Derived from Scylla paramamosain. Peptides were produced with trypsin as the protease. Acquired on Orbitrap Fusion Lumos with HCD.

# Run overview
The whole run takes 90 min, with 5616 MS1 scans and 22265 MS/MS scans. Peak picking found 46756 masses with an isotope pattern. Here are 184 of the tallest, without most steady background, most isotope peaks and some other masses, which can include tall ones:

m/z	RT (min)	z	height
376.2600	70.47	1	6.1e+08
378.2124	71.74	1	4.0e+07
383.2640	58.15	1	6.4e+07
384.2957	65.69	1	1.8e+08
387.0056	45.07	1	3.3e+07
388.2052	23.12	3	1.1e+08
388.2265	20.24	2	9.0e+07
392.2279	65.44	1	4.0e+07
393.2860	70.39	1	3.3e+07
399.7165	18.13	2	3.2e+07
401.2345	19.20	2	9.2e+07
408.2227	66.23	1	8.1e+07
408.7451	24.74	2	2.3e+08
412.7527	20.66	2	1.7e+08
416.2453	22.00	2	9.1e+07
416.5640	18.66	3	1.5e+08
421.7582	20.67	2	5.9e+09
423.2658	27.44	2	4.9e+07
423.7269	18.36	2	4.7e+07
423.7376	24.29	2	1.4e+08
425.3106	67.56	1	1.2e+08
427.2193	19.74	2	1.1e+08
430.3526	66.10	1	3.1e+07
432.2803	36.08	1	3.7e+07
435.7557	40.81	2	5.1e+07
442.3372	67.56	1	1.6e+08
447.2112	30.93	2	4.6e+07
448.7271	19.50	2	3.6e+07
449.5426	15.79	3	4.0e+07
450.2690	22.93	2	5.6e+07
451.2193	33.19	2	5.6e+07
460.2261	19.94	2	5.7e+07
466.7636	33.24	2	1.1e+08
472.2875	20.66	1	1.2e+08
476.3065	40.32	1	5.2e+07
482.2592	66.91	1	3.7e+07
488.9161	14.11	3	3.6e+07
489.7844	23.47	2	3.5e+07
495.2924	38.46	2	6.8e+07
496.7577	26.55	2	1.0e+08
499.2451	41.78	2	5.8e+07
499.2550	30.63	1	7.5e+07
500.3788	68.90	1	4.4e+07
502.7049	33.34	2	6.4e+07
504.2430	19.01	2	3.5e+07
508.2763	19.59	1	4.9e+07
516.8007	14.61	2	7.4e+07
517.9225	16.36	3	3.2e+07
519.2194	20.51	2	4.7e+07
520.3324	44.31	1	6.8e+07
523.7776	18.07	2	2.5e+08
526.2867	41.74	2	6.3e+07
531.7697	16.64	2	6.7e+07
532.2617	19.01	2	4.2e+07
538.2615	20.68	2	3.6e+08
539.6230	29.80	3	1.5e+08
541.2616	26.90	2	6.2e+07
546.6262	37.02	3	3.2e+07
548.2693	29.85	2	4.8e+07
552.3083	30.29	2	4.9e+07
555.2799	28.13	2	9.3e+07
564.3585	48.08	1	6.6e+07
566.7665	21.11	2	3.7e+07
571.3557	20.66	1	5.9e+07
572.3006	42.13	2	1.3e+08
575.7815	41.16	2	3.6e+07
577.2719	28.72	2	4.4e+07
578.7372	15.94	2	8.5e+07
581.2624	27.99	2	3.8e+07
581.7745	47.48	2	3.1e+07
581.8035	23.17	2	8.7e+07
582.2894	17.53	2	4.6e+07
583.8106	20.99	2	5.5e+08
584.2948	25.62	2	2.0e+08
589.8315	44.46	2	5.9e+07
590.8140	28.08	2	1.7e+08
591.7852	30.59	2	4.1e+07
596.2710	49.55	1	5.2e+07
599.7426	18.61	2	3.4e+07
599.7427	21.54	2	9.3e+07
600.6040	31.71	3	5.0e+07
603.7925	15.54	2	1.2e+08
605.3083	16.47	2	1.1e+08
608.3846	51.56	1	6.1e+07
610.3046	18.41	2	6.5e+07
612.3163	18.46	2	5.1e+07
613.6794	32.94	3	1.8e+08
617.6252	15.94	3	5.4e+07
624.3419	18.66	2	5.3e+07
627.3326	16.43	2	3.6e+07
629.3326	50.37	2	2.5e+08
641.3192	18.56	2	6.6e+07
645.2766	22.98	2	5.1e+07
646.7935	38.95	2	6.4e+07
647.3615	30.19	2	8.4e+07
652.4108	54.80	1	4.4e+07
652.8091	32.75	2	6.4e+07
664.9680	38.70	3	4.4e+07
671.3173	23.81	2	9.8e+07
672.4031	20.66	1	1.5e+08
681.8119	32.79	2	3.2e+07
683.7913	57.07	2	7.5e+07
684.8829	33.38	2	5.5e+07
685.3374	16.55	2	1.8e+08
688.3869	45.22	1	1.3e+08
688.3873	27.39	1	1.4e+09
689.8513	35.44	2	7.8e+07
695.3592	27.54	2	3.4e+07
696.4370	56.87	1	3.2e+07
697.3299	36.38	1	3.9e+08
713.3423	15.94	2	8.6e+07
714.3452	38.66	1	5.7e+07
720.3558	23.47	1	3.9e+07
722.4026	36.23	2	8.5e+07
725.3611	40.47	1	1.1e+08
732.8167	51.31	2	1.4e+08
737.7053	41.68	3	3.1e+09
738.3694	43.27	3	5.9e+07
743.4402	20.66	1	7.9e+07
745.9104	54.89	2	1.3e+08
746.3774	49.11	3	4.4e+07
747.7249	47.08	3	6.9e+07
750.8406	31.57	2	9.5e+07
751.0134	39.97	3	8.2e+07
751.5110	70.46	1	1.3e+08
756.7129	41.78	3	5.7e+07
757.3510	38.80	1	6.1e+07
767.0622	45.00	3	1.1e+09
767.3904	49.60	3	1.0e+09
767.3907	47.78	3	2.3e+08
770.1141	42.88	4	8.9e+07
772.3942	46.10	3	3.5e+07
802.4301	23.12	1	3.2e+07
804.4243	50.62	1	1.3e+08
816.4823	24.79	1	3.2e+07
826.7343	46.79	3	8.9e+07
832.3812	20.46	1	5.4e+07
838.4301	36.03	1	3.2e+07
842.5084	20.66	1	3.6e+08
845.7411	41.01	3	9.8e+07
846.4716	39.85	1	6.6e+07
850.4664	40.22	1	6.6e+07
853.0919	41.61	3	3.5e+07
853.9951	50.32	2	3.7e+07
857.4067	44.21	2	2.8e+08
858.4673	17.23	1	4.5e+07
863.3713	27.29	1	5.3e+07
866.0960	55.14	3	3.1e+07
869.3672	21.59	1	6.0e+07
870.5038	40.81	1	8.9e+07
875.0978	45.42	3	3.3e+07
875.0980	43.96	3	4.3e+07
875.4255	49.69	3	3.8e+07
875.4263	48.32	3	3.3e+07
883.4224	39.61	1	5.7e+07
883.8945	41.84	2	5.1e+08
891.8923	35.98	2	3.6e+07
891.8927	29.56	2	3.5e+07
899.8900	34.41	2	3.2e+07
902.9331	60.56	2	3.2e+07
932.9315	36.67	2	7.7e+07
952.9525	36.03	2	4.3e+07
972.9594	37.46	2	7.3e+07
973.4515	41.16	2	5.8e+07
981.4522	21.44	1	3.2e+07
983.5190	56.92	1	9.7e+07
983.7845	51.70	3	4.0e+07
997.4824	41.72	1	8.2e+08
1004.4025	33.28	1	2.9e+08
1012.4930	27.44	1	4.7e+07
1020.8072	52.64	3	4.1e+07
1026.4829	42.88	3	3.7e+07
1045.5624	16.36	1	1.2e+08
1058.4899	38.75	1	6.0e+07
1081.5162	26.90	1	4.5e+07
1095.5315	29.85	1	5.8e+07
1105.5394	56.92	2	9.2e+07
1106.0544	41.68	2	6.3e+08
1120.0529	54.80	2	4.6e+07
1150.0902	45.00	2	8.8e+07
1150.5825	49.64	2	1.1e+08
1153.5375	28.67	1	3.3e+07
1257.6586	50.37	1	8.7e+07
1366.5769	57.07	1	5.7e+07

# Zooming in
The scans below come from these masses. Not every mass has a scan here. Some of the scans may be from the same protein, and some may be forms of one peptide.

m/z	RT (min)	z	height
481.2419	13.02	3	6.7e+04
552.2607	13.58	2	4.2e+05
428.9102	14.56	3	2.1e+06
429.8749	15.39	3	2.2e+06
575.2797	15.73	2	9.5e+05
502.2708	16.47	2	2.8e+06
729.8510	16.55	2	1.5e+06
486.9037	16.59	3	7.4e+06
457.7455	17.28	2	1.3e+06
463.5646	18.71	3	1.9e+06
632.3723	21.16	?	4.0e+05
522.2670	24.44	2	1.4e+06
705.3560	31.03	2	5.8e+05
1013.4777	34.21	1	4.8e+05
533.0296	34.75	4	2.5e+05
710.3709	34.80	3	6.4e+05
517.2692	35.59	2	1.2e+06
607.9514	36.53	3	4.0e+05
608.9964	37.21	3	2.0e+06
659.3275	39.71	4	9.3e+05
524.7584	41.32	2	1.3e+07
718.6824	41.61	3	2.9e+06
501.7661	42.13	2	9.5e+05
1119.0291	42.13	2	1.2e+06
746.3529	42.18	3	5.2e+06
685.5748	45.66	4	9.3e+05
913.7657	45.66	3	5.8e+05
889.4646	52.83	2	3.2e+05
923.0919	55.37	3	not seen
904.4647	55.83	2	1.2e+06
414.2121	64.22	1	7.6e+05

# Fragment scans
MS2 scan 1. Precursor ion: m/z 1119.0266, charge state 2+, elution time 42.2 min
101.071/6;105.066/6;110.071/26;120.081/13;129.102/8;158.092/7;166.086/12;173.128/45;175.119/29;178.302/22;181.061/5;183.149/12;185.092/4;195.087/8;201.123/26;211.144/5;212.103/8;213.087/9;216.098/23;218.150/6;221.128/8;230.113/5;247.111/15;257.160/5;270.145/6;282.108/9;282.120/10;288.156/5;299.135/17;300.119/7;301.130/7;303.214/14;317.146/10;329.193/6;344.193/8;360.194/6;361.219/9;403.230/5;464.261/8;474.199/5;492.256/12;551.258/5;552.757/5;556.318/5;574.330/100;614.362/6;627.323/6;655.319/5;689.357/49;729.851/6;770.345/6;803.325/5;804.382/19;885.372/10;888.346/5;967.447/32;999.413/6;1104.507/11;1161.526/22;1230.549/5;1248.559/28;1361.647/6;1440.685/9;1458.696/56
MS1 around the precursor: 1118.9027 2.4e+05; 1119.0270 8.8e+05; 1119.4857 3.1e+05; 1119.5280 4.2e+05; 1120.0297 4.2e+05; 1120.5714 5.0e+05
Sequence: SLSQTFDPLSGHYDDGGVSVR
Reliability: secure, 99%
Source protein: Tyrosinase copper-binding domain-containing protein (O3P69_015327, A0AAW0T520)
Annotation:
y1: 175.119
y3: 361.219
y6: 574.330
y7: 689.357
y8: 804.382
y9: 967.447
y10: 1104.507
y10^2: 552.757
y11: 1161.526
y12: 1248.559
y13: 1361.647
y14: 1458.696
y14^2: 729.851
b2: 201.123
b3: 288.156
y1-17: 158.092
y2-17: 257.160
y3-17: 344.193
y6-18: 556.318
y12-18: 1230.549
y14-18: 1440.685
b3-18: 270.145
a2: 173.128
internal PL-28: 183.149
internal DP-28: 185.092
internal GH: 195.087
internal PL: 211.144
internal QT-18: 212.103
internal DP: 213.087
internal SQ: 216.098
internal QT: 230.113
internal SGH: 282.120
internal SQT-18: 299.135
internal HY: 301.130
internal SQT: 317.146
internal PLSGH: 492.256
internal PLSGHY: 655.319
imm. Q: 101.071
imm. H: 110.071
imm. F: 120.081

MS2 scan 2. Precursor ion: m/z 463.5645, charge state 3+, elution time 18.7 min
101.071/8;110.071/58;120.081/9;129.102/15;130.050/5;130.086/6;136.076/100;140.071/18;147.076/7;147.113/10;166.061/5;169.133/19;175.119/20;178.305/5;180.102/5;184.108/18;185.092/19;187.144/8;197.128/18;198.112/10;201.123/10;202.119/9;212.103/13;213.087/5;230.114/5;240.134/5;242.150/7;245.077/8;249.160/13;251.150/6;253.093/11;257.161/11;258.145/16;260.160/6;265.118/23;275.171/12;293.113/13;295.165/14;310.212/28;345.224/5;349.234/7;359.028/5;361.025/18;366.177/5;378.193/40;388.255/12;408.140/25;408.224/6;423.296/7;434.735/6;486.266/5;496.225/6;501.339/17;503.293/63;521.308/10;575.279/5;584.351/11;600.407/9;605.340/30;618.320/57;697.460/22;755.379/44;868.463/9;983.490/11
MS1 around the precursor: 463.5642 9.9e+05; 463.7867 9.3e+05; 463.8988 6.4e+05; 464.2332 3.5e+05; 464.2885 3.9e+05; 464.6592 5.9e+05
Sequence: IYEDIHDSRLQ
Reliability: secure, 99%
Source protein: Tyrosinase copper-binding domain-containing protein (O3P69_015327, A0AAW0T520)
Annotation:
y1: 147.076
y2: 260.160
y4: 503.293
y5: 618.320
y6: 755.379
y6^2: 378.193
y7: 868.463
y7^2: 434.735
y8: 983.490
y1-17: 130.050
y2-18: 242.150
y4-17: 486.266
a2: 249.160
internal ED: 245.077
internal IH: 251.150
internal HD: 253.093
internal YE-28: 265.118
internal YE: 293.113
internal DIH: 366.177
internal YED: 408.140
internal HDSR: 496.225
imm. Q: 101.071
imm. H: 110.071
imm. Y: 136.076

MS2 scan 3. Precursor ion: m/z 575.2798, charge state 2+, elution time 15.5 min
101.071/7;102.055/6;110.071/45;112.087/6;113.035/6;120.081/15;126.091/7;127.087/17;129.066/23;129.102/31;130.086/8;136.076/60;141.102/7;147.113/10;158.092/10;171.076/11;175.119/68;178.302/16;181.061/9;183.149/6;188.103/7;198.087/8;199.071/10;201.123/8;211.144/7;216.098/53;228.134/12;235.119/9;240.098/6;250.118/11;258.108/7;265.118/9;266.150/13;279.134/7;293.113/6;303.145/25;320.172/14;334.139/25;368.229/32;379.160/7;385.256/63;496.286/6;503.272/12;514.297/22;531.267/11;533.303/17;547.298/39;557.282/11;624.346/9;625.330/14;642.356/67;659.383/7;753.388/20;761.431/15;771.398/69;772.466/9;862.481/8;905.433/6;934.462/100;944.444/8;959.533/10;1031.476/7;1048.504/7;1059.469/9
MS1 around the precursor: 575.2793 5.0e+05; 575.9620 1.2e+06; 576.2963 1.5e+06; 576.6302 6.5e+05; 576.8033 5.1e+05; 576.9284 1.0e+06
Sequence: TNYEQEPIR
Reliability: secure, 99%
Source protein: Signal peptidase complex catalytic subunit SEC11 (O3P69_013409, A0AAW0U0V1)
Annotation:
y1: 175.119
y3: 385.256
y4: 514.297
y5: 642.356
y6: 771.398
y7: 934.462
y8: 1048.504
b2: 216.098
b3: 379.160
y1-17: 158.092
y3-17: 368.229
y4-18: 496.286
y5-18: 624.346
y5-17: 625.330
y6-18: 753.388
y8-17: 1031.476
b2-18: 198.087
b2-17: 199.071
a2: 188.103
internal PI-28: 183.149
internal PI: 211.144
internal EQ-18: 240.098
internal EQ: 258.108
internal YE-28: 265.118
internal YE: 293.113
imm. Q: 101.071
imm. E: 102.055
imm. R-17: 112.087
imm. Y: 136.076

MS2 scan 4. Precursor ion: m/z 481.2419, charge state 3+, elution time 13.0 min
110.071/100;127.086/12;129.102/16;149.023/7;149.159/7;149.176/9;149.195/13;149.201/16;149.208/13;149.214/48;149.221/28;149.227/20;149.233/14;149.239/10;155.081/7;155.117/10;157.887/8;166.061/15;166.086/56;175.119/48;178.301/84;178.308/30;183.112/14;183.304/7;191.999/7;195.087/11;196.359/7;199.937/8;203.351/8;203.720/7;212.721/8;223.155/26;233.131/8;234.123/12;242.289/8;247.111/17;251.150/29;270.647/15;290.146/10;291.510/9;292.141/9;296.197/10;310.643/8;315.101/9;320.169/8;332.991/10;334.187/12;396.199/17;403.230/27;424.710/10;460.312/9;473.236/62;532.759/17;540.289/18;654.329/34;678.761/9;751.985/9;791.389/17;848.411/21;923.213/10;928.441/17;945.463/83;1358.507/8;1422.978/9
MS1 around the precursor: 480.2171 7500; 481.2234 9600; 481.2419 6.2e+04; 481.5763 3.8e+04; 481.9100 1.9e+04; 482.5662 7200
Sequence: VM[Oxidation]LHPGHNHLDR
Reliability: secure, 99%
Source protein: Tyrosinase copper-binding domain-containing protein (O3P69_015327, A0AAW0T520)
Annotation:
y1: 175.119
y2: 290.146
y3: 403.230
y4: 540.289
y4^2: 270.647
y5: 654.329
y6: 791.389
y6^2: 396.199
y7: 848.411
y7^2: 424.710
y8: 945.463
y8^2: 473.236
b2: 247.111
y8-17: 928.441
y9-18^2: 532.759
b2-64: 183.112
b3-64: 296.197
internal PG-28: 127.086
internal PG: 155.081
internal GH: 195.087
internal LH-28: 223.155
internal LH: 251.150
internal HPG: 292.141
imm. H: 110.071

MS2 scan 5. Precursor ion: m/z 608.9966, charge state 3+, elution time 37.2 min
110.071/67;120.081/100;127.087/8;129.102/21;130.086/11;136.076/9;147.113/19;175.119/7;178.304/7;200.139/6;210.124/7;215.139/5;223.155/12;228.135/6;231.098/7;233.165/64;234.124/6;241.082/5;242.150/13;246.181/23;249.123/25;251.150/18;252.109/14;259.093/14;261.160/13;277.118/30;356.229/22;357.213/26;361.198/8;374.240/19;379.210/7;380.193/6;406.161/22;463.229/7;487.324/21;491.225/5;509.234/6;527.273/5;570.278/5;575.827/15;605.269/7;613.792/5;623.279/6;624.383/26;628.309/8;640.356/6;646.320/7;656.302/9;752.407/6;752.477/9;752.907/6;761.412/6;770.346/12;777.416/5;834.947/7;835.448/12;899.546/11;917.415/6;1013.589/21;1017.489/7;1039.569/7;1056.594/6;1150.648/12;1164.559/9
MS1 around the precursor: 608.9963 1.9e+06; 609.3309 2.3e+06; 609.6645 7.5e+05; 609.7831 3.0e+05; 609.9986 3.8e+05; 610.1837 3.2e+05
Sequence: none found

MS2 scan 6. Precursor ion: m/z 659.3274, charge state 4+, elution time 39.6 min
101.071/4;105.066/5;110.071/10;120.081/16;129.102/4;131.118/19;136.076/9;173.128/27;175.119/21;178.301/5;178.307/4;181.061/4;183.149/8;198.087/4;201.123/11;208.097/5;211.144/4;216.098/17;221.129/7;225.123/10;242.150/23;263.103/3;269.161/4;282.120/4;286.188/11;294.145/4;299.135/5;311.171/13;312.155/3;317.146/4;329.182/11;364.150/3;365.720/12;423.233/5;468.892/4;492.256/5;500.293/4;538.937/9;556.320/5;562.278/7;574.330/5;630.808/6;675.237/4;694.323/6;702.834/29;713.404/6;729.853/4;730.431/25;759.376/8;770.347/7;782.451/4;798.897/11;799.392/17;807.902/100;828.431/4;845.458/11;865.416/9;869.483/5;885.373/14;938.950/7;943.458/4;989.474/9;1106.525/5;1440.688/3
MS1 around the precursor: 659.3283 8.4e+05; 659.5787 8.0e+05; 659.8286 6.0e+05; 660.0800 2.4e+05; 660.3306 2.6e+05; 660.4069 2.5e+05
Sequence: LQSLSQTFDPLSGHYDDGGVSVRR
Reliability: secure, 99%
Source protein: Tyrosinase copper-binding domain-containing protein (O3P69_015327, A0AAW0T520)
Annotation:
y1: 175.119
y7: 730.431
y7^2: 365.720
y8: 845.458
y8^2: 423.233
y10^2: 562.278
y11^2: 630.808
y13^2: 702.834
y13^3: 468.892
y14^2: 759.376
y15^2: 807.902
y15^3: 538.937
y16^2: 865.416
y17^2: 938.950
y18^2: 989.474
b2: 242.150
b3: 329.182
y4-17: 500.293
y7-17: 713.404
y8-17: 828.431
y9-17: 943.458
y10-17: 1106.525
y13-17^2: 694.323
y15-18^2: 798.897
y15-17^2: 799.392
b2-17: 225.123
b3-18: 311.171
b3-17: 312.155
internal SL-28: 173.128
internal PL-28: 183.149
internal QS-18: 198.087
internal SL: 201.123
internal PL: 211.144
internal QS: 216.098
internal FD: 263.103
internal SGH: 282.120
internal SQT-18: 299.135
internal SQT: 317.146
internal TFD: 364.150
internal PLSGH: 492.256
imm. Q: 101.071
imm. H: 110.071
imm. F: 120.081
imm. Y: 136.076

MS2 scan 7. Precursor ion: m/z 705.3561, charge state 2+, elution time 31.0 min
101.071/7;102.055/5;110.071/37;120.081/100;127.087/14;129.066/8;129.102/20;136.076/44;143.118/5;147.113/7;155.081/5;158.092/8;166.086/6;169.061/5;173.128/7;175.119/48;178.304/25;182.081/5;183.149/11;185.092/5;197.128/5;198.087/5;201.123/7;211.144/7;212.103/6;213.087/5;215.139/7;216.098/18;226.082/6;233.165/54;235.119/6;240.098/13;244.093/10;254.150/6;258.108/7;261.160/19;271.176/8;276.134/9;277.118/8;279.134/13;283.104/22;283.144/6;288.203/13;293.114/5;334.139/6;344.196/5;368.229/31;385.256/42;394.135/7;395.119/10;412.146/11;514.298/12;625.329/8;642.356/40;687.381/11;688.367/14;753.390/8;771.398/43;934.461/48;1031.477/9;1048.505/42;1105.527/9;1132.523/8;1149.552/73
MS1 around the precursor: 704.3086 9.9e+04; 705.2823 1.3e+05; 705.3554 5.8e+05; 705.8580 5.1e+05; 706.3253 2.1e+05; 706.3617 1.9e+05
Compared with scan 3, this peptide measures about 260.15 Da heavier. Shared peaks include that scan's y1, y3, y4, y5, y6, y7 and y8.
Sequence: FLTNYEQEPIR
Reliability: secure, 99%
Source protein: Signal peptidase complex catalytic subunit SEC11 (O3P69_013409, A0AAW0U0V1)
Annotation:
y1: 175.119
y2: 288.203
y3: 385.256
y4: 514.298
y5: 642.356
y6: 771.398
y7: 934.461
y8: 1048.505
y9: 1149.552
b2: 261.160
y1-17: 158.092
y2-17: 271.176
y3-17: 368.229
y5-17: 625.329
y6-18: 753.390
y8-17: 1031.477
y9-17: 1132.523
b3-18: 344.196
a2: 233.165
internal PI-28: 183.149
internal LT-18: 197.128
internal TN-18: 198.087
internal PI: 211.144
internal LT: 215.139
internal TN: 216.098
internal EQ-18: 240.098
internal EQ: 258.108
internal YE: 293.114
imm. Q: 101.071
imm. E: 102.055
imm. F: 120.081
imm. Y: 136.076

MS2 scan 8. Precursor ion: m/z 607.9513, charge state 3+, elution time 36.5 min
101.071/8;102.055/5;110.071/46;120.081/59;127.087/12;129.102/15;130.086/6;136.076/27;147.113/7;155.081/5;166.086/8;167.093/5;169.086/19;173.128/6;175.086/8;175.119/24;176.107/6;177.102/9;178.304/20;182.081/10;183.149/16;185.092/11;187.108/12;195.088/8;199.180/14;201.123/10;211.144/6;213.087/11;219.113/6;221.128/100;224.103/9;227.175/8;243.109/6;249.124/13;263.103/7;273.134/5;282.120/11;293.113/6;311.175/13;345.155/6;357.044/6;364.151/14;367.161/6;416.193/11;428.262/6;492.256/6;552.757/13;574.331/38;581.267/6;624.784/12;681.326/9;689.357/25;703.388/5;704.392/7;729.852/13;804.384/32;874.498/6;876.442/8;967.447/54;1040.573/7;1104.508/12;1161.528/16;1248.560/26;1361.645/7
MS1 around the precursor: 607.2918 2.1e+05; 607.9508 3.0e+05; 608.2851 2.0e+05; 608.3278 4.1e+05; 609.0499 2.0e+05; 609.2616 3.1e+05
Compared with scan 1, this peptide measures about 415.21 Da lighter. Recurring here: scan 1's y8, y9, y10, y10^2, y11, y12, y13 and y14^2.
Sequence: TFDPLSGHYDDGGVSVR
Reliability: secure, 99%
Source protein: Tyrosinase copper-binding domain-containing protein (O3P69_015327, A0AAW0T520)
Annotation:
y1: 175.119
y6: 574.331
y7: 689.357
y8: 804.384
y9: 967.447
y10: 1104.508
y10^2: 552.757
y11: 1161.528
y11^2: 581.267
y12: 1248.560
y12^2: 624.784
y13: 1361.645
y13^2: 681.326
y14^2: 729.852
b2: 249.124
b3: 364.151
a2: 221.128
internal GH-28: 167.093
internal LS-28: 173.128
internal PL-28: 183.149
internal DP-28: 185.092
internal VS: 187.108
internal GH: 195.088
internal LS: 201.123
internal PL: 211.144
internal DP: 213.087
internal FD: 263.103
internal SGH: 282.120
internal PLSGH: 492.256
imm. H: 110.071
imm. F: 120.081
imm. Y: 136.076

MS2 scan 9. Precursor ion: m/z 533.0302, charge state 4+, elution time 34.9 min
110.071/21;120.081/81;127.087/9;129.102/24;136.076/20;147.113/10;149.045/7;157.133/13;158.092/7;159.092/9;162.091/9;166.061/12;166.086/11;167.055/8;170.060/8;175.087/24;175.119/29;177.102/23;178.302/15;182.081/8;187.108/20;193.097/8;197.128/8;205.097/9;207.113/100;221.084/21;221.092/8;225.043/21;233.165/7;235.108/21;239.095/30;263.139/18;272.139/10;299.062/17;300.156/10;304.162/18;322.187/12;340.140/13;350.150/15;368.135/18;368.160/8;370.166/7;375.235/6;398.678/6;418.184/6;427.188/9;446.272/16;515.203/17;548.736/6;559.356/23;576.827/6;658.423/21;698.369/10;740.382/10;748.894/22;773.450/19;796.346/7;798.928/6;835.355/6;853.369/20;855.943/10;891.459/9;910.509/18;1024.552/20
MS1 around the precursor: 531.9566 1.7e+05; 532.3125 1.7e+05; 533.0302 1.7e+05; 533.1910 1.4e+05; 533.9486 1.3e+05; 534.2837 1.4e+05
Sequence: SFIADVTNEKNHDVLATVR
Reliability: secure, 99%
Source protein: Tyrosinase copper-binding domain-containing protein (O3P69_015327, A0AAW0T520)
Annotation:
y1: 175.119
y3: 375.235
y4: 446.272
y5: 559.356
y6: 658.423
y7: 773.450
y8: 910.509
y9: 1024.552
y10^2: 576.827
y12^2: 698.369
y13^2: 748.894
y15^2: 855.943
y16^2: 891.459
b2: 235.108
y1-17: 158.092
y13-17^2: 740.382
a2: 207.113
internal IAD: 300.156
imm. H: 110.071
imm. F: 120.081

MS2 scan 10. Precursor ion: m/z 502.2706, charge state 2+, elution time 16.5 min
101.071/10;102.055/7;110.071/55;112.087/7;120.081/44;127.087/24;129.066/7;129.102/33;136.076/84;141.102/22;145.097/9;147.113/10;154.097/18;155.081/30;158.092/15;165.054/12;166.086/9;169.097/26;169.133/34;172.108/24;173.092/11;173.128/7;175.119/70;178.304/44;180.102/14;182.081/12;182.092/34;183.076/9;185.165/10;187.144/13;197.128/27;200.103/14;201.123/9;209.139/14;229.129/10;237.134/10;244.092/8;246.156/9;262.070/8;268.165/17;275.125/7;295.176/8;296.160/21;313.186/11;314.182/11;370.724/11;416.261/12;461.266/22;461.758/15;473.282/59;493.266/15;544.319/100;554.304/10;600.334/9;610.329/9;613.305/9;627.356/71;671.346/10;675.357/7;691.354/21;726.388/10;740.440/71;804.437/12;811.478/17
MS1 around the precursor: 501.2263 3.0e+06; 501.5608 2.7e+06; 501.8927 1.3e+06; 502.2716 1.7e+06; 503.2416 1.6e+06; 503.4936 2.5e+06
Sequence: QALM[Oxidation]AGGLAR
Reliability: secure, 99%
Source protein: 40S ribosomal protein S12 (O3P69_000424, A0AAW0UW94)
Annotation:
y1: 175.119
y2: 246.156
y4: 416.261
y5: 473.282
y6: 544.319
y7: 691.354
y8: 804.437
b2: 200.103
b3: 313.186
y1-17: 158.092
y2-17: 229.129
y7-64: 627.356
y8-64: 740.440
y9-64: 811.478
b2-18: 182.092
b2-17: 183.076
b3-18: 295.176
b3-17: 296.160
a1: 101.071
a2: 172.108
precursor-18^2: 493.266
imm. R-17: 112.087

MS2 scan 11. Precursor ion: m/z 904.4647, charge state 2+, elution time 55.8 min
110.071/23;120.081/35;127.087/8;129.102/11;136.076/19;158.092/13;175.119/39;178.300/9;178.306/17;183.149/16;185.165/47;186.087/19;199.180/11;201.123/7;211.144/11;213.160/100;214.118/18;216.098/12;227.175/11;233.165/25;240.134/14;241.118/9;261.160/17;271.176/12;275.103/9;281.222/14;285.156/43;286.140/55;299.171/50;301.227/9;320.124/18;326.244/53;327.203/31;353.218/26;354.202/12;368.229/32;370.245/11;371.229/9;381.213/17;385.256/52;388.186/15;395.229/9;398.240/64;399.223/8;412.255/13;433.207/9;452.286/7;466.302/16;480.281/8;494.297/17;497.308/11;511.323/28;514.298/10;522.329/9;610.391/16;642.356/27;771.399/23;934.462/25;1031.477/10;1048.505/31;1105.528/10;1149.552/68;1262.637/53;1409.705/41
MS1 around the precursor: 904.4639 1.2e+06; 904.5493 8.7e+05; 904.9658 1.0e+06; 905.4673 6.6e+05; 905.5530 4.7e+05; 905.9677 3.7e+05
Against scan 7, this peptide measures about 398.22 Da heavier. Shared peaks include scan 7's y1, y3, y4, y5, y6, y7, y8 and y9.
Sequence: GDLLFLTNYEQEPIR
Reliability: secure, 99%
Source protein: Signal peptidase complex catalytic subunit SEC11 (O3P69_013409, A0AAW0U0V1)
Annotation:
y1: 175.119
y3: 385.256
y4: 514.298
y5: 642.356
y6: 771.399
y7: 934.462
y8: 1048.505
y9: 1149.552
y10: 1262.637
y11: 1409.705
b3: 286.140
b4: 399.223
y1-17: 158.092
y2-17: 271.176
y3-17: 368.229
y8-17: 1031.477
b4-18: 381.213
a4: 371.229
imm. F: 120.081
imm. Y: 136.076

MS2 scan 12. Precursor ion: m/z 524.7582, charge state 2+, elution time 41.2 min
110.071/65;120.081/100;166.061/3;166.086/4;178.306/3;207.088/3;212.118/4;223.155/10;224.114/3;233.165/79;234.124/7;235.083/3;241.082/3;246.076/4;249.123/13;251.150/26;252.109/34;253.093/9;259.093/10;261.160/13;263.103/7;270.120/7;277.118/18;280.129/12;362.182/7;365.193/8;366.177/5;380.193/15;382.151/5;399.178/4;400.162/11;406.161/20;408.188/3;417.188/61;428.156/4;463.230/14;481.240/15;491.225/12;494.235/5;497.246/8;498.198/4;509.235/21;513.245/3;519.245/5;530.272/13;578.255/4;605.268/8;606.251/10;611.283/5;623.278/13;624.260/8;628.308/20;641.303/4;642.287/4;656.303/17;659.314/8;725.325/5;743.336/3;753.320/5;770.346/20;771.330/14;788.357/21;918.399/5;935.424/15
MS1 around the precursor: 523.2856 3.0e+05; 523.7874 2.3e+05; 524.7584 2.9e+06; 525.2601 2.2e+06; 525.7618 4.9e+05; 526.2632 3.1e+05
Sequence: IFEELHNF
Reliability: secure, 99%
Source protein: Tyrosinase copper-binding domain-containing protein (O3P69_015327, A0AAW0T520)
Annotation:
y1: 166.086
y2: 280.129
y3: 417.188
y4: 530.272
y5: 659.314
y6: 788.357
y7: 935.424
b2: 261.160
b4: 519.245
y2-17: 263.103
y3-18: 399.178
y3-17: 400.162
y4-17: 513.245
y5-18: 641.303
y5-17: 642.287
y6-18: 770.346
y6-17: 771.330
y7-17: 918.399
a2: 233.165
internal LH-28: 223.155
internal HN-28: 224.114
internal EE-18: 241.082
internal FE-28: 249.123
internal LH: 251.150
internal HN: 252.109
internal EE: 259.093
internal FE: 277.118
internal ELH-18: 362.182
internal LHN: 365.193
internal ELH: 380.193
internal FEE: 406.161
internal ELHN: 494.235
internal EELH: 509.235
imm. H: 110.071
imm. F: 120.081

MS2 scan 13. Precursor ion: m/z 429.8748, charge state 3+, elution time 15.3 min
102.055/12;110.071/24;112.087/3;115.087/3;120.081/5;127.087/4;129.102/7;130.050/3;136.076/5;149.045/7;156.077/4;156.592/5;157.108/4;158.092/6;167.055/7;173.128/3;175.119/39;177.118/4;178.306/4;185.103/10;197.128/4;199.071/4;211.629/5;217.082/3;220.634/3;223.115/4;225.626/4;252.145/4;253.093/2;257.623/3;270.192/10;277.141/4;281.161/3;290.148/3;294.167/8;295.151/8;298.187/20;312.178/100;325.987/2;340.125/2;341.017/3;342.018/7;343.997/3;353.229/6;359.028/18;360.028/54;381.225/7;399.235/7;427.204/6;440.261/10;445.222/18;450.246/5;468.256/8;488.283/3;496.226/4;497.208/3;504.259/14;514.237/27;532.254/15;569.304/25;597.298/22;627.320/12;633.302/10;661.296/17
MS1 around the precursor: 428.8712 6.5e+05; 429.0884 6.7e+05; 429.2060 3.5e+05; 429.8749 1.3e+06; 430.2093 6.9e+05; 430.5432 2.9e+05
Sequence: [Formyl]-RLM[Oxidation]SELSDHR
Reliability: probable, 85%
Source protein: Tyrosinase copper-binding domain-containing protein (O3P69_015327, A0AAW0T520)
Annotation:
y1: 175.119
y2: 312.178
y2^2: 156.592
y3: 427.204
y4: 514.237
y4^2: 257.623
y5: 627.320
b1: 185.103
b2: 298.187
b3: 445.222
b3^2: 223.115
b4: 532.254
b5: 661.296
y1-17: 158.092
y2-18: 294.167
y2-17: 295.151
y4-18: 496.226
y4-17: 497.208
b2-17: 281.161
b3-64: 381.225
b4-64: 468.256
b5-64: 597.298
a1: 157.108
a2: 270.192
a4: 504.259
a5: 633.302
internal SE-18: 199.071
internal SE: 217.082
internal DH: 253.093
internal SDH: 340.125
imm. E: 102.055
imm. H: 110.071
imm. R-17: 112.087

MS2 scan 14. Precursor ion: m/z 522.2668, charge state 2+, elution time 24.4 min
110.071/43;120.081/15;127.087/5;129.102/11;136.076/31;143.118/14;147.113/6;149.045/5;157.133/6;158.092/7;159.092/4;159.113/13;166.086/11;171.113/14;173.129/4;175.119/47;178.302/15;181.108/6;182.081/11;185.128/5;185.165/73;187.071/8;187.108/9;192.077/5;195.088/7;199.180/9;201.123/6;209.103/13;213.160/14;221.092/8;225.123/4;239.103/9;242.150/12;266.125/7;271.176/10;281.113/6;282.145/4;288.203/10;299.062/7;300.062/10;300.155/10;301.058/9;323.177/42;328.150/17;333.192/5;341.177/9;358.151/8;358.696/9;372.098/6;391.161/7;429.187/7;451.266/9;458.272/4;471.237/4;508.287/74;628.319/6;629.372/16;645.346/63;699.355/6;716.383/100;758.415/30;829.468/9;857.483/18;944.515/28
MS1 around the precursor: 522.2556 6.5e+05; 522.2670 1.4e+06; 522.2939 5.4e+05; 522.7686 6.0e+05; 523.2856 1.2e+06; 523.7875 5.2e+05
Sequence: [Formyl]-DAIAHGYIR
Reliability: probable, 90%
Source protein: Tyrosinase copper-binding domain-containing protein (O3P69_015327, A0AAW0T520)
Annotation:
y1: 175.119
y2: 288.203
y3: 451.266
y4: 508.287
y5: 645.346
y5^2: 323.177
y6: 716.383
y6^2: 358.696
y7: 829.468
b3: 328.150
y1-17: 158.092
y2-17: 271.176
y5-17: 628.319
y6-17: 699.355
a2: 187.071
a3: 300.155
internal AI-28: 157.133
internal AH-28: 181.108
internal AI: 185.128
internal HG: 195.088
internal AH: 209.103
internal GY: 221.092
internal AHG: 266.125
internal HGY: 358.151
internal AHGY: 429.187
internal HGYI: 471.237
imm. H: 110.071
imm. Y: 136.076

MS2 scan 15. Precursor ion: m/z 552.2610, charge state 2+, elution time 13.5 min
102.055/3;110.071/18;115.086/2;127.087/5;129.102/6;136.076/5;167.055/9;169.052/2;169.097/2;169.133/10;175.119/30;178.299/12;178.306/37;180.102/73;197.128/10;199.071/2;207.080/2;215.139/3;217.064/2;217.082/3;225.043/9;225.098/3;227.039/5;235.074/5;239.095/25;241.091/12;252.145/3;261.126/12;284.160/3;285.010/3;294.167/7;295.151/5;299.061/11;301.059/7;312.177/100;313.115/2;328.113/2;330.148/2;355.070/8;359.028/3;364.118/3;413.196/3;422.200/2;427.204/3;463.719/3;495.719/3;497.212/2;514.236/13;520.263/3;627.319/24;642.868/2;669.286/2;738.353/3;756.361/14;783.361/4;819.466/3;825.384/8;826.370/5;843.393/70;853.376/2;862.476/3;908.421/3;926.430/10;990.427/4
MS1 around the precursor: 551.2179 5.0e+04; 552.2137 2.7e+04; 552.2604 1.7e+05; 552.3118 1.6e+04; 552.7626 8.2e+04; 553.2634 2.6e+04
Against scan 13, this peptide measures about 184.10 Da lighter. The peaks in common include scan 13's y1, y2, y3, y4 and y5. Shifted by that mass: scan 13's b3 to 261.126 (b2 here).
Sequence: LM[Oxidation]SELSDHR
Reliability: secure, 99%
Source protein: Tyrosinase copper-binding domain-containing protein (O3P69_015327, A0AAW0T520)
Annotation:
y1: 175.119
y2: 312.177
y3: 427.204
y4: 514.236
y5: 627.319
y6: 756.361
y7: 843.393
y7^2: 422.200
y8: 990.427
y8^2: 495.719
b2: 261.126
y2-18: 294.167
y2-17: 295.151
y4-17: 497.212
y6-18: 738.353
y7-18: 825.384
y7-17: 826.370
y7-18^2: 413.196
y8-64: 926.430
y8-64^2: 463.719
b2-64: 197.128
b3-64: 284.160
b3-18: 330.148
precursor-64^2: 520.263
internal SE-18: 199.071
internal M[Oxidation]S-28: 207.080
internal M[Oxidation]S-18: 217.064
internal SE: 217.082
internal M[Oxidation]S: 235.074
internal M[Oxidation]SE: 364.118
imm. E: 102.055
imm. H: 110.071

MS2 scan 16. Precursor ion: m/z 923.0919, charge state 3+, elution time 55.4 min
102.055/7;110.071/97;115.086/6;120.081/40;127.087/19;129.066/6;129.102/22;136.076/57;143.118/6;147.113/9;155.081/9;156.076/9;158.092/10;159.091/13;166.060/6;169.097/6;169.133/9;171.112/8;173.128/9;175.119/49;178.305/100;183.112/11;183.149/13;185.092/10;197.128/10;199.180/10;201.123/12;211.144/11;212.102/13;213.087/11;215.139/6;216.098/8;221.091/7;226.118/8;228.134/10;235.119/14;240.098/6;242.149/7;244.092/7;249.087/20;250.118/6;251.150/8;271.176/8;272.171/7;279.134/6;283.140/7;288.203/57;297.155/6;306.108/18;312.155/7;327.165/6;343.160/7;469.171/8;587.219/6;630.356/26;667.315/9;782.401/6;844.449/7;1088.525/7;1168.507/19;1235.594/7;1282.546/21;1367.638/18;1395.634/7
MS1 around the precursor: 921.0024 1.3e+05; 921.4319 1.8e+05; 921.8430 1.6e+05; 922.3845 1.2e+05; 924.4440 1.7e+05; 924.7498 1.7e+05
Sequence: [Formyl]-YGGYFPSRPDNIHFEDVDGVADIR
Reliability: probable, 85%
Source protein: Tyrosinase copper-binding domain-containing protein (O3P69_015327, A0AAW0T520)
Annotation:
y1: 175.119
y2: 288.203
y6: 630.356
y8: 844.449
y10: 1088.525
y11: 1235.594
b2: 249.087
b3: 306.108
b4: 469.171
b10: 1168.507
b11: 1282.546
b12: 1395.634
y1-17: 158.092
y2-17: 271.176
a2: 221.091
a12: 1367.638
internal VA-28: 143.118
internal VA: 171.112
internal PS: 185.092
internal PD: 213.087
internal NI: 228.134
internal IH: 251.150
internal DNI: 343.160
internal PSRPDN: 667.315
imm. E: 102.055
imm. H: 110.071
imm. F: 120.081
imm. Y: 136.076

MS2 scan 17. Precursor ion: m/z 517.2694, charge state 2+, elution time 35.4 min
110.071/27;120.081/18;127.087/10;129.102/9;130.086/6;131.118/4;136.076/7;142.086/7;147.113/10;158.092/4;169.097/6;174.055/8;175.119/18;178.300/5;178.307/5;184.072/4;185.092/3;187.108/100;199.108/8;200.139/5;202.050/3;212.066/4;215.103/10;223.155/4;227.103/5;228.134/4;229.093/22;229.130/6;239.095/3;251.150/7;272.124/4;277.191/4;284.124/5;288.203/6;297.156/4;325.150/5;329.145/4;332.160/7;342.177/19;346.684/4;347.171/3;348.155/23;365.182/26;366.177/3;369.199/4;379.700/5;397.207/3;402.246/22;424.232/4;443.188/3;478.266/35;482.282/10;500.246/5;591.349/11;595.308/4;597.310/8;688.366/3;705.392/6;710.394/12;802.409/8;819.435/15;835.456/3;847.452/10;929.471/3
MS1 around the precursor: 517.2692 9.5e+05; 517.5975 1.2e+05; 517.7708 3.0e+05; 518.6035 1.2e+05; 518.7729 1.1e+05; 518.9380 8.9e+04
Sequence: DVNNILW[Dioxidation]K
Reliability: probable, 90%
Source protein: Tyrosinase copper-binding domain-containing protein (O3P69_015327, A0AAW0T520)
Annotation:
y1: 147.113
y2: 365.182
y3: 478.266
y4: 591.349
y5: 705.392
y6: 819.435
b2: 215.103
b3: 329.145
b4: 443.188
y1-18: 129.102
y1-17: 130.086
y2-18: 347.171
y2-17: 348.155
y5-17: 688.366
y6-17: 802.409
a2: 187.108
internal NI-28: 200.139
internal NI: 228.134
internal NN: 229.093
internal LW[Dioxidation]: 332.160
internal NNI: 342.177

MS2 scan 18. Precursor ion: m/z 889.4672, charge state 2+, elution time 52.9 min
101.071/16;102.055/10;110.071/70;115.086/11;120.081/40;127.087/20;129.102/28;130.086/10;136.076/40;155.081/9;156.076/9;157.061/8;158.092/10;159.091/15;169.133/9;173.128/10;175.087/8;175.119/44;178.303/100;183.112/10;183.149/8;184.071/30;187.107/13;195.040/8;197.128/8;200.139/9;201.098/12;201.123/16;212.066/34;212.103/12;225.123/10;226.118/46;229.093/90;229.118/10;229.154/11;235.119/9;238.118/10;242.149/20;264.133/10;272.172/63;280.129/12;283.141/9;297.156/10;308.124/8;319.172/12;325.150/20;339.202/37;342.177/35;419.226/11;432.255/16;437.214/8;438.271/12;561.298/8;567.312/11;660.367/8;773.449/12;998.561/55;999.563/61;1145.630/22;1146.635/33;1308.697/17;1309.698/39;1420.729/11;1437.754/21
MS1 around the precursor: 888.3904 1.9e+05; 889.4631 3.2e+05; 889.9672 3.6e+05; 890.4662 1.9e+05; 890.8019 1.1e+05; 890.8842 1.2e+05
Sequence: NNIQYFPQIVEISGR
Reliability: secure, 99%
Source protein: ethanolamine kinase (O3P69_004183, A0AAW0UFI2)
Annotation:
y1: 175.119
y3: 319.172
y4: 432.255
y5: 561.298
y6: 660.367
y7: 773.449
y9: 998.561
y10: 1145.630
y11: 1308.697
b2: 229.093
b3: 342.177
y1-17: 158.092
b2-17: 212.066
b3-17: 325.150
a2: 201.098
internal PQI: 339.202
internal PQIV: 438.271
internal PQIVE: 567.312
imm. Q: 101.071
imm. E: 102.055
imm. F: 120.081
imm. Y: 136.076
y9 13C: 999.563

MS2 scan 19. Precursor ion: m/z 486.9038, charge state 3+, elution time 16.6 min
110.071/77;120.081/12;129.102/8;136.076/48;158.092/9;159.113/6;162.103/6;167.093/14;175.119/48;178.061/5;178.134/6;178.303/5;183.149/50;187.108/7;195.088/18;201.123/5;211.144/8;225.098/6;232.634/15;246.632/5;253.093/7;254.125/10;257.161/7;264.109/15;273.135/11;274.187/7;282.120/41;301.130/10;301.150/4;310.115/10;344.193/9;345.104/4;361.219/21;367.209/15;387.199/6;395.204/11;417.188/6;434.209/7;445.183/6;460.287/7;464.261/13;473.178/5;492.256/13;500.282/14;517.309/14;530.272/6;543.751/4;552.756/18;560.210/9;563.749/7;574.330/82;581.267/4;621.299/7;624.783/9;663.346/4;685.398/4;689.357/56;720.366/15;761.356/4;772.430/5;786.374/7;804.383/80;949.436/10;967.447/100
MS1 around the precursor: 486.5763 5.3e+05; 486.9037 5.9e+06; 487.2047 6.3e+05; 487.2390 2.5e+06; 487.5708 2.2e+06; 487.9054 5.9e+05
Compared with scan 8, this peptide measures about 363.14 Da lighter. Recurring here: that scan's y1, y6, y7, y8, y9, y10^2, y11^2 and y12^2.
Sequence: PLSGHYDDGGVSVR
Reliability: secure, 99%
Source protein: Tyrosinase copper-binding domain-containing protein (O3P69_015327, A0AAW0T520)
Annotation:
y1: 175.119
y2: 274.187
y3: 361.219
y4: 460.287
y5: 517.309
y6: 574.330
y7: 689.357
y8: 804.383
y9: 967.447
y10^2: 552.756
y11^2: 581.267
y12^2: 624.783
b2: 211.144
b5: 492.256
b5^2: 246.632
y1-17: 158.092
y2-17: 257.161
y3-17: 344.193
y5-17: 500.282
y8-18: 786.374
y9-18: 949.436
y10-18^2: 543.751
a2: 183.149
a5: 464.261
internal VS-28: 159.113
internal GH-28: 167.093
internal VS: 187.108
internal GH: 195.088
internal LS: 201.123
internal SGH-18: 264.109
internal HY-28: 273.135
internal SGH: 282.120
internal HY: 301.130
internal GGVS: 301.150
internal DDGG: 345.104
internal LSGH: 395.204
internal SGHY: 445.183
internal GHYD: 473.178
imm. H: 110.071
imm. Y: 136.076

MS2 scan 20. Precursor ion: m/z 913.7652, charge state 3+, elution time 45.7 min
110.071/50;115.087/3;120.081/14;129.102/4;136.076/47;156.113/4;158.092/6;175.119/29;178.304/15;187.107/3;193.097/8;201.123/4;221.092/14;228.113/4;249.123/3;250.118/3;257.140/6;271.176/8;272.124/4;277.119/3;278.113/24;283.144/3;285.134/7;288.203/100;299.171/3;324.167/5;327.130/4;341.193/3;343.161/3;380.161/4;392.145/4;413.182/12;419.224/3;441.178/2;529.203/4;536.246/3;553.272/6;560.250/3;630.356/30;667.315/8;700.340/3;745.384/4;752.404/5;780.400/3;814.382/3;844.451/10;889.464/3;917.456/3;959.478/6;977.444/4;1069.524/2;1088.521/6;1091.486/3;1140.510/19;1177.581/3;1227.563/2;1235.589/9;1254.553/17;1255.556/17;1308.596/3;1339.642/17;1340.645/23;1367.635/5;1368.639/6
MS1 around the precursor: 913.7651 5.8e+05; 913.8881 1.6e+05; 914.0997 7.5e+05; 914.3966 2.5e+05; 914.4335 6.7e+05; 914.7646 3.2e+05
Compared with scan 16, this peptide measures about 27.98 Da lighter. Recurring here: scan 16's y1, y2, y6, y8, y10 and y11. Shifted by that mass: scan 16's b10 to 1140.510, b11 to 1254.553, b12 to 1367.635.
Sequence: YGGYFPSRPDNIHFEDVDGVADIR
Reliability: secure, 99%
Source protein: Tyrosinase copper-binding domain-containing protein (O3P69_015327, A0AAW0T520)
Annotation:
y1: 175.119
y2: 288.203
y6: 630.356
y7: 745.384
y8: 844.451
y9: 959.478
y10: 1088.521
y11: 1235.589
b2: 221.092
b3: 278.113
b4: 441.178
b10: 1140.510
b11: 1254.553
b12: 1367.635
y1-17: 158.092
y2-17: 271.176
y10-17^2: 536.246
a2: 193.097
a3: 250.118
a4: 413.182
a12: 1339.642
internal FE-28: 249.123
internal HF-28: 257.140
internal VDG: 272.124
internal FE: 277.119
internal HF: 285.134
internal PDN: 327.130
internal PSR: 341.193
internal DNI: 343.161
internal FED: 392.145
internal HFED: 529.203
internal PSRPD: 553.272
internal PSRPDN: 667.315
imm. H: 110.071
imm. F: 120.081
imm. Y: 136.076
b11 13C: 1255.556
a12 13C: 1340.645
b12 13C: 1368.639

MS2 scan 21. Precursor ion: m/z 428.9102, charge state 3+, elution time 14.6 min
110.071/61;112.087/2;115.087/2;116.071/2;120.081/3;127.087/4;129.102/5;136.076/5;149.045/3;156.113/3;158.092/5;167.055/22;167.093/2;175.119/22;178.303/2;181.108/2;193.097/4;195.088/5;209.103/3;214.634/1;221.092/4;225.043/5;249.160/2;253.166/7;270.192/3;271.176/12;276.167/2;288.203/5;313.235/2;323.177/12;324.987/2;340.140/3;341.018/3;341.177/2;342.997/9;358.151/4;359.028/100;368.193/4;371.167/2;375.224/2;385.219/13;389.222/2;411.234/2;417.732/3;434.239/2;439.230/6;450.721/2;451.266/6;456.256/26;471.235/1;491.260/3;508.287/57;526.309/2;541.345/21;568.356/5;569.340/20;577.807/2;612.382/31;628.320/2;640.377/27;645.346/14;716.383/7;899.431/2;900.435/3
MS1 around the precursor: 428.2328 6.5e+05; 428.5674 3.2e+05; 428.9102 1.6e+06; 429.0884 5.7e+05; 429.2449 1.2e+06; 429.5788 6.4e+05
Against scan 14, the neutral mass is about 241.19 Da heavier. The peaks in common include scan 14's y1, y2, y3, y4, y5, y5^2 and y6. Shifted by that mass: that scan's b3 to 569.340 (b5 here).
Sequence: IRDAIAHGYIR
Reliability: secure, 99%
Source protein: Tyrosinase copper-binding domain-containing protein (O3P69_015327, A0AAW0T520)
Annotation:
y1: 175.119
y2: 288.203
y3: 451.266
y4: 508.287
y5: 645.346
y5^2: 323.177
y6: 716.383
b2: 270.192
b3: 385.219
b4: 456.256
b5: 569.340
b6: 640.377
b7^2: 389.222
b8^2: 417.732
y1-17: 158.092
y2-17: 271.176
y3-17: 434.239
y4-17: 491.260
y5-17: 628.320
y10-17^2: 577.807
b2-17: 253.166
b2-17^2: 127.087
b3-17: 368.193
b4-17: 439.230
b5-18^2: 276.167
a5: 541.345
a6: 612.382
internal HG-28: 167.093
internal AH-28: 181.108
internal GY-28: 193.097
internal HG: 195.088
internal AH: 209.103
internal GY: 221.092
internal HGY: 358.151
internal HGYI: 471.235
imm. H: 110.071
imm. R-17: 112.087
imm. Y: 136.076

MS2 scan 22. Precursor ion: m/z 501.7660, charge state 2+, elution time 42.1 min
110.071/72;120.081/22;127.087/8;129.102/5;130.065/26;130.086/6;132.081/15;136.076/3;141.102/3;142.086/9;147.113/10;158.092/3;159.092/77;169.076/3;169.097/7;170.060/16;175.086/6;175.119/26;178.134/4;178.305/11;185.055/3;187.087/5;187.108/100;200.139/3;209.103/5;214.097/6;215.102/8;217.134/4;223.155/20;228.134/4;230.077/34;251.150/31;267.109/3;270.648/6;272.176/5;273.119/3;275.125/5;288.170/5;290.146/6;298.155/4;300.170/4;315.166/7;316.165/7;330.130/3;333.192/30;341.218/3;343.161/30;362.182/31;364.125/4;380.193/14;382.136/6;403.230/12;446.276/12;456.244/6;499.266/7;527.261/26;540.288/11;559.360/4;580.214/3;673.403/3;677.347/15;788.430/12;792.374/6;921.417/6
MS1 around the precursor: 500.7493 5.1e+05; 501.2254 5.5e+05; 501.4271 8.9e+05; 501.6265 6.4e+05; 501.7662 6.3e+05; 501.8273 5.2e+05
Compared with scan 17, this peptide measures about 31.01 Da lighter. Recurring here: scan 17's b2 and y1. Moved by the same mass: that scan's y6 to 788.430.
Sequence: DVN[Deamidated]NILWK
Reliability: probable, 90%
Source protein: Tyrosinase copper-binding domain-containing protein (O3P69_015327, A0AAW0T520)
Annotation:
y1: 147.113
y2: 333.192
y3: 446.276
y4: 559.360
y5: 673.403
y6: 788.430
b2: 215.102
b3: 330.130
y1-18: 129.102
y1-17: 130.086
y2-17: 316.165
a2: 187.108
internal NIL: 341.218
internal N[Deamidated]NI: 343.161
internal N[Deamidated]NIL: 456.244
imm. W: 159.092

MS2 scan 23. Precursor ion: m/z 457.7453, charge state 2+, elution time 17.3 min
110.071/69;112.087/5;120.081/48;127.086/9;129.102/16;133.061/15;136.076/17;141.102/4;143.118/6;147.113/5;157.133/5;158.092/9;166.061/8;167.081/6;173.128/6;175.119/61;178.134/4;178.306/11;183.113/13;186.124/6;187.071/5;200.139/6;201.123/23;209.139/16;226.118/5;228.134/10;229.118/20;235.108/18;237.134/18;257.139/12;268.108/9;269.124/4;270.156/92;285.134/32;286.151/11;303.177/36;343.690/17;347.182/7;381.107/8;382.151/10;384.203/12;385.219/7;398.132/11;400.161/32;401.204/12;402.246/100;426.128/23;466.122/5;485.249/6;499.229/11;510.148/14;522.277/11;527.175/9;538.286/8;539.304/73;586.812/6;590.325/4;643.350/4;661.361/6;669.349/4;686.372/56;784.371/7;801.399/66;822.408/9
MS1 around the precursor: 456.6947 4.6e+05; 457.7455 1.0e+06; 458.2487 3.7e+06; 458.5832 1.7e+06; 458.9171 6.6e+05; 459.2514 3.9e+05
Sequence: IDFHVQR
Reliability: secure, 99%
Source protein: Rho GDP-dissociation inhibitor 3 (O3P69_002348, A0AAW0V6U8)
Annotation:
y1: 175.119
y2: 303.177
y3: 402.246
y4: 539.304
y4^2: 270.156
y5: 686.372
y5^2: 343.690
y6: 801.399
y6^2: 401.204
b2: 229.118
y1-17: 158.092
y2-17: 286.151
y3-17: 385.219
y4-17: 522.277
y5-17: 669.349
y6-17: 784.371
a2: 201.123
internal VQ-28: 200.139
internal HV-28: 209.139
internal VQ: 228.134
internal HV: 237.134
internal FH-28: 257.139
internal FH: 285.134
internal FHV: 384.203
internal DFH: 400.161
internal DFHV: 499.229
imm. H: 110.071
imm. R-17: 112.087
imm. F: 120.081

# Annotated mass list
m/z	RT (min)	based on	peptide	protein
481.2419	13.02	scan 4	VM[Oxidation]LHPGHNHLDR	Tyrosinase copper-binding domain-containing protein (A0AAW0T520)
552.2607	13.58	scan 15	LM[Oxidation]SELSDHR	Tyrosinase copper-binding domain-containing protein (A0AAW0T520)
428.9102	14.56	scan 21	IRDAIAHGYIR	Tyrosinase copper-binding domain-containing protein (A0AAW0T520)
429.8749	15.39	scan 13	[Formyl]-RLM[Oxidation]SELSDHR	Tyrosinase copper-binding domain-containing protein (A0AAW0T520)
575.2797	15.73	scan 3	TNYEQEPIR	Signal peptidase complex catalytic subunit SEC11 (A0AAW0U0V1)
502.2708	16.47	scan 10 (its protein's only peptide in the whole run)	QALM[Oxidation]AGGLAR	40S ribosomal protein S12 (A0AAW0UW94) (rests on one peptide)
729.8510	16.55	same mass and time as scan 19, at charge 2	PLSGHYDDGGVSVR	Tyrosinase copper-binding domain-containing protein (A0AAW0T520)
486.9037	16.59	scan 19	PLSGHYDDGGVSVR	Tyrosinase copper-binding domain-containing protein (A0AAW0T520)
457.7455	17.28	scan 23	IDFHVQR	Rho GDP-dissociation inhibitor 3 (A0AAW0V6U8)
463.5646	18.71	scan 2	IYEDIHDSRLQ	Tyrosinase copper-binding domain-containing protein (A0AAW0T520)
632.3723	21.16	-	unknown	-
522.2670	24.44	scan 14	[Formyl]-DAIAHGYIR	Tyrosinase copper-binding domain-containing protein (A0AAW0T520)
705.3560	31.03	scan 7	FLTNYEQEPIR	Signal peptidase complex catalytic subunit SEC11 (A0AAW0U0V1)
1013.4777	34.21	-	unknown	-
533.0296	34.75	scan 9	SFIADVTNEKNHDVLATVR	Tyrosinase copper-binding domain-containing protein (A0AAW0T520)
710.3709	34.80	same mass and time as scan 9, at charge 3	SFIADVTNEKNHDVLATVR	Tyrosinase copper-binding domain-containing protein (A0AAW0T520)
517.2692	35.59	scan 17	DVNNILW[Dioxidation]K	Tyrosinase copper-binding domain-containing protein (A0AAW0T520)
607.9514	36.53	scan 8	TFDPLSGHYDDGGVSVR	Tyrosinase copper-binding domain-containing protein (A0AAW0T520)
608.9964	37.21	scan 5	unknown	-
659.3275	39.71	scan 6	LQSLSQTFDPLSGHYDDGGVSVRR	Tyrosinase copper-binding domain-containing protein (A0AAW0T520)
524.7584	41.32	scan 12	IFEELHNF	Tyrosinase copper-binding domain-containing protein (A0AAW0T520)
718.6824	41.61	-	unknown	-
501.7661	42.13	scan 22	DVN[Deamidated]NILWK	Tyrosinase copper-binding domain-containing protein (A0AAW0T520)
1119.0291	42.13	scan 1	SLSQTFDPLSGHYDDGGVSVR	Tyrosinase copper-binding domain-containing protein (A0AAW0T520)
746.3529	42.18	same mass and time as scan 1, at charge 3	SLSQTFDPLSGHYDDGGVSVR	Tyrosinase copper-binding domain-containing protein (A0AAW0T520)
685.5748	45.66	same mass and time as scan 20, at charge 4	YGGYFPSRPDNIHFEDVDGVADIR	Tyrosinase copper-binding domain-containing protein (A0AAW0T520)
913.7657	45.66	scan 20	YGGYFPSRPDNIHFEDVDGVADIR	Tyrosinase copper-binding domain-containing protein (A0AAW0T520)
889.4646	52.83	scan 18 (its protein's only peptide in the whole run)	NNIQYFPQIVEISGR	ethanolamine kinase (A0AAW0UFI2) (rests on one peptide)
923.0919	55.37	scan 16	[Formyl]-YGGYFPSRPDNIHFEDVDGVADIR	Tyrosinase copper-binding domain-containing protein (A0AAW0T520)
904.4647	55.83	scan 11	GDLLFLTNYEQEPIR	Signal peptidase complex catalytic subunit SEC11 (A0AAW0U0V1)
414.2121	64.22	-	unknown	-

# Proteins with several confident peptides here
- Scans 1, 2, 4, 6, 8, 9, 12, 13, 14, 15, 16, 17, 19, 20, 21 and 22: 14 peptides of Tyrosinase copper-binding domain-containing protein (O3P69_015327, A0AAW0T520). These scans cover residues 31-80, 281-304, 313-323, 478-496, 527-538 and 650-657 of its 668 residues.
- Scans 3, 7 and 11: 3 peptides of Signal peptidase complex catalytic subunit SEC11 (O3P69_013409, A0AAW0U0V1). These scans cover residues 62-76 of its 177 residues.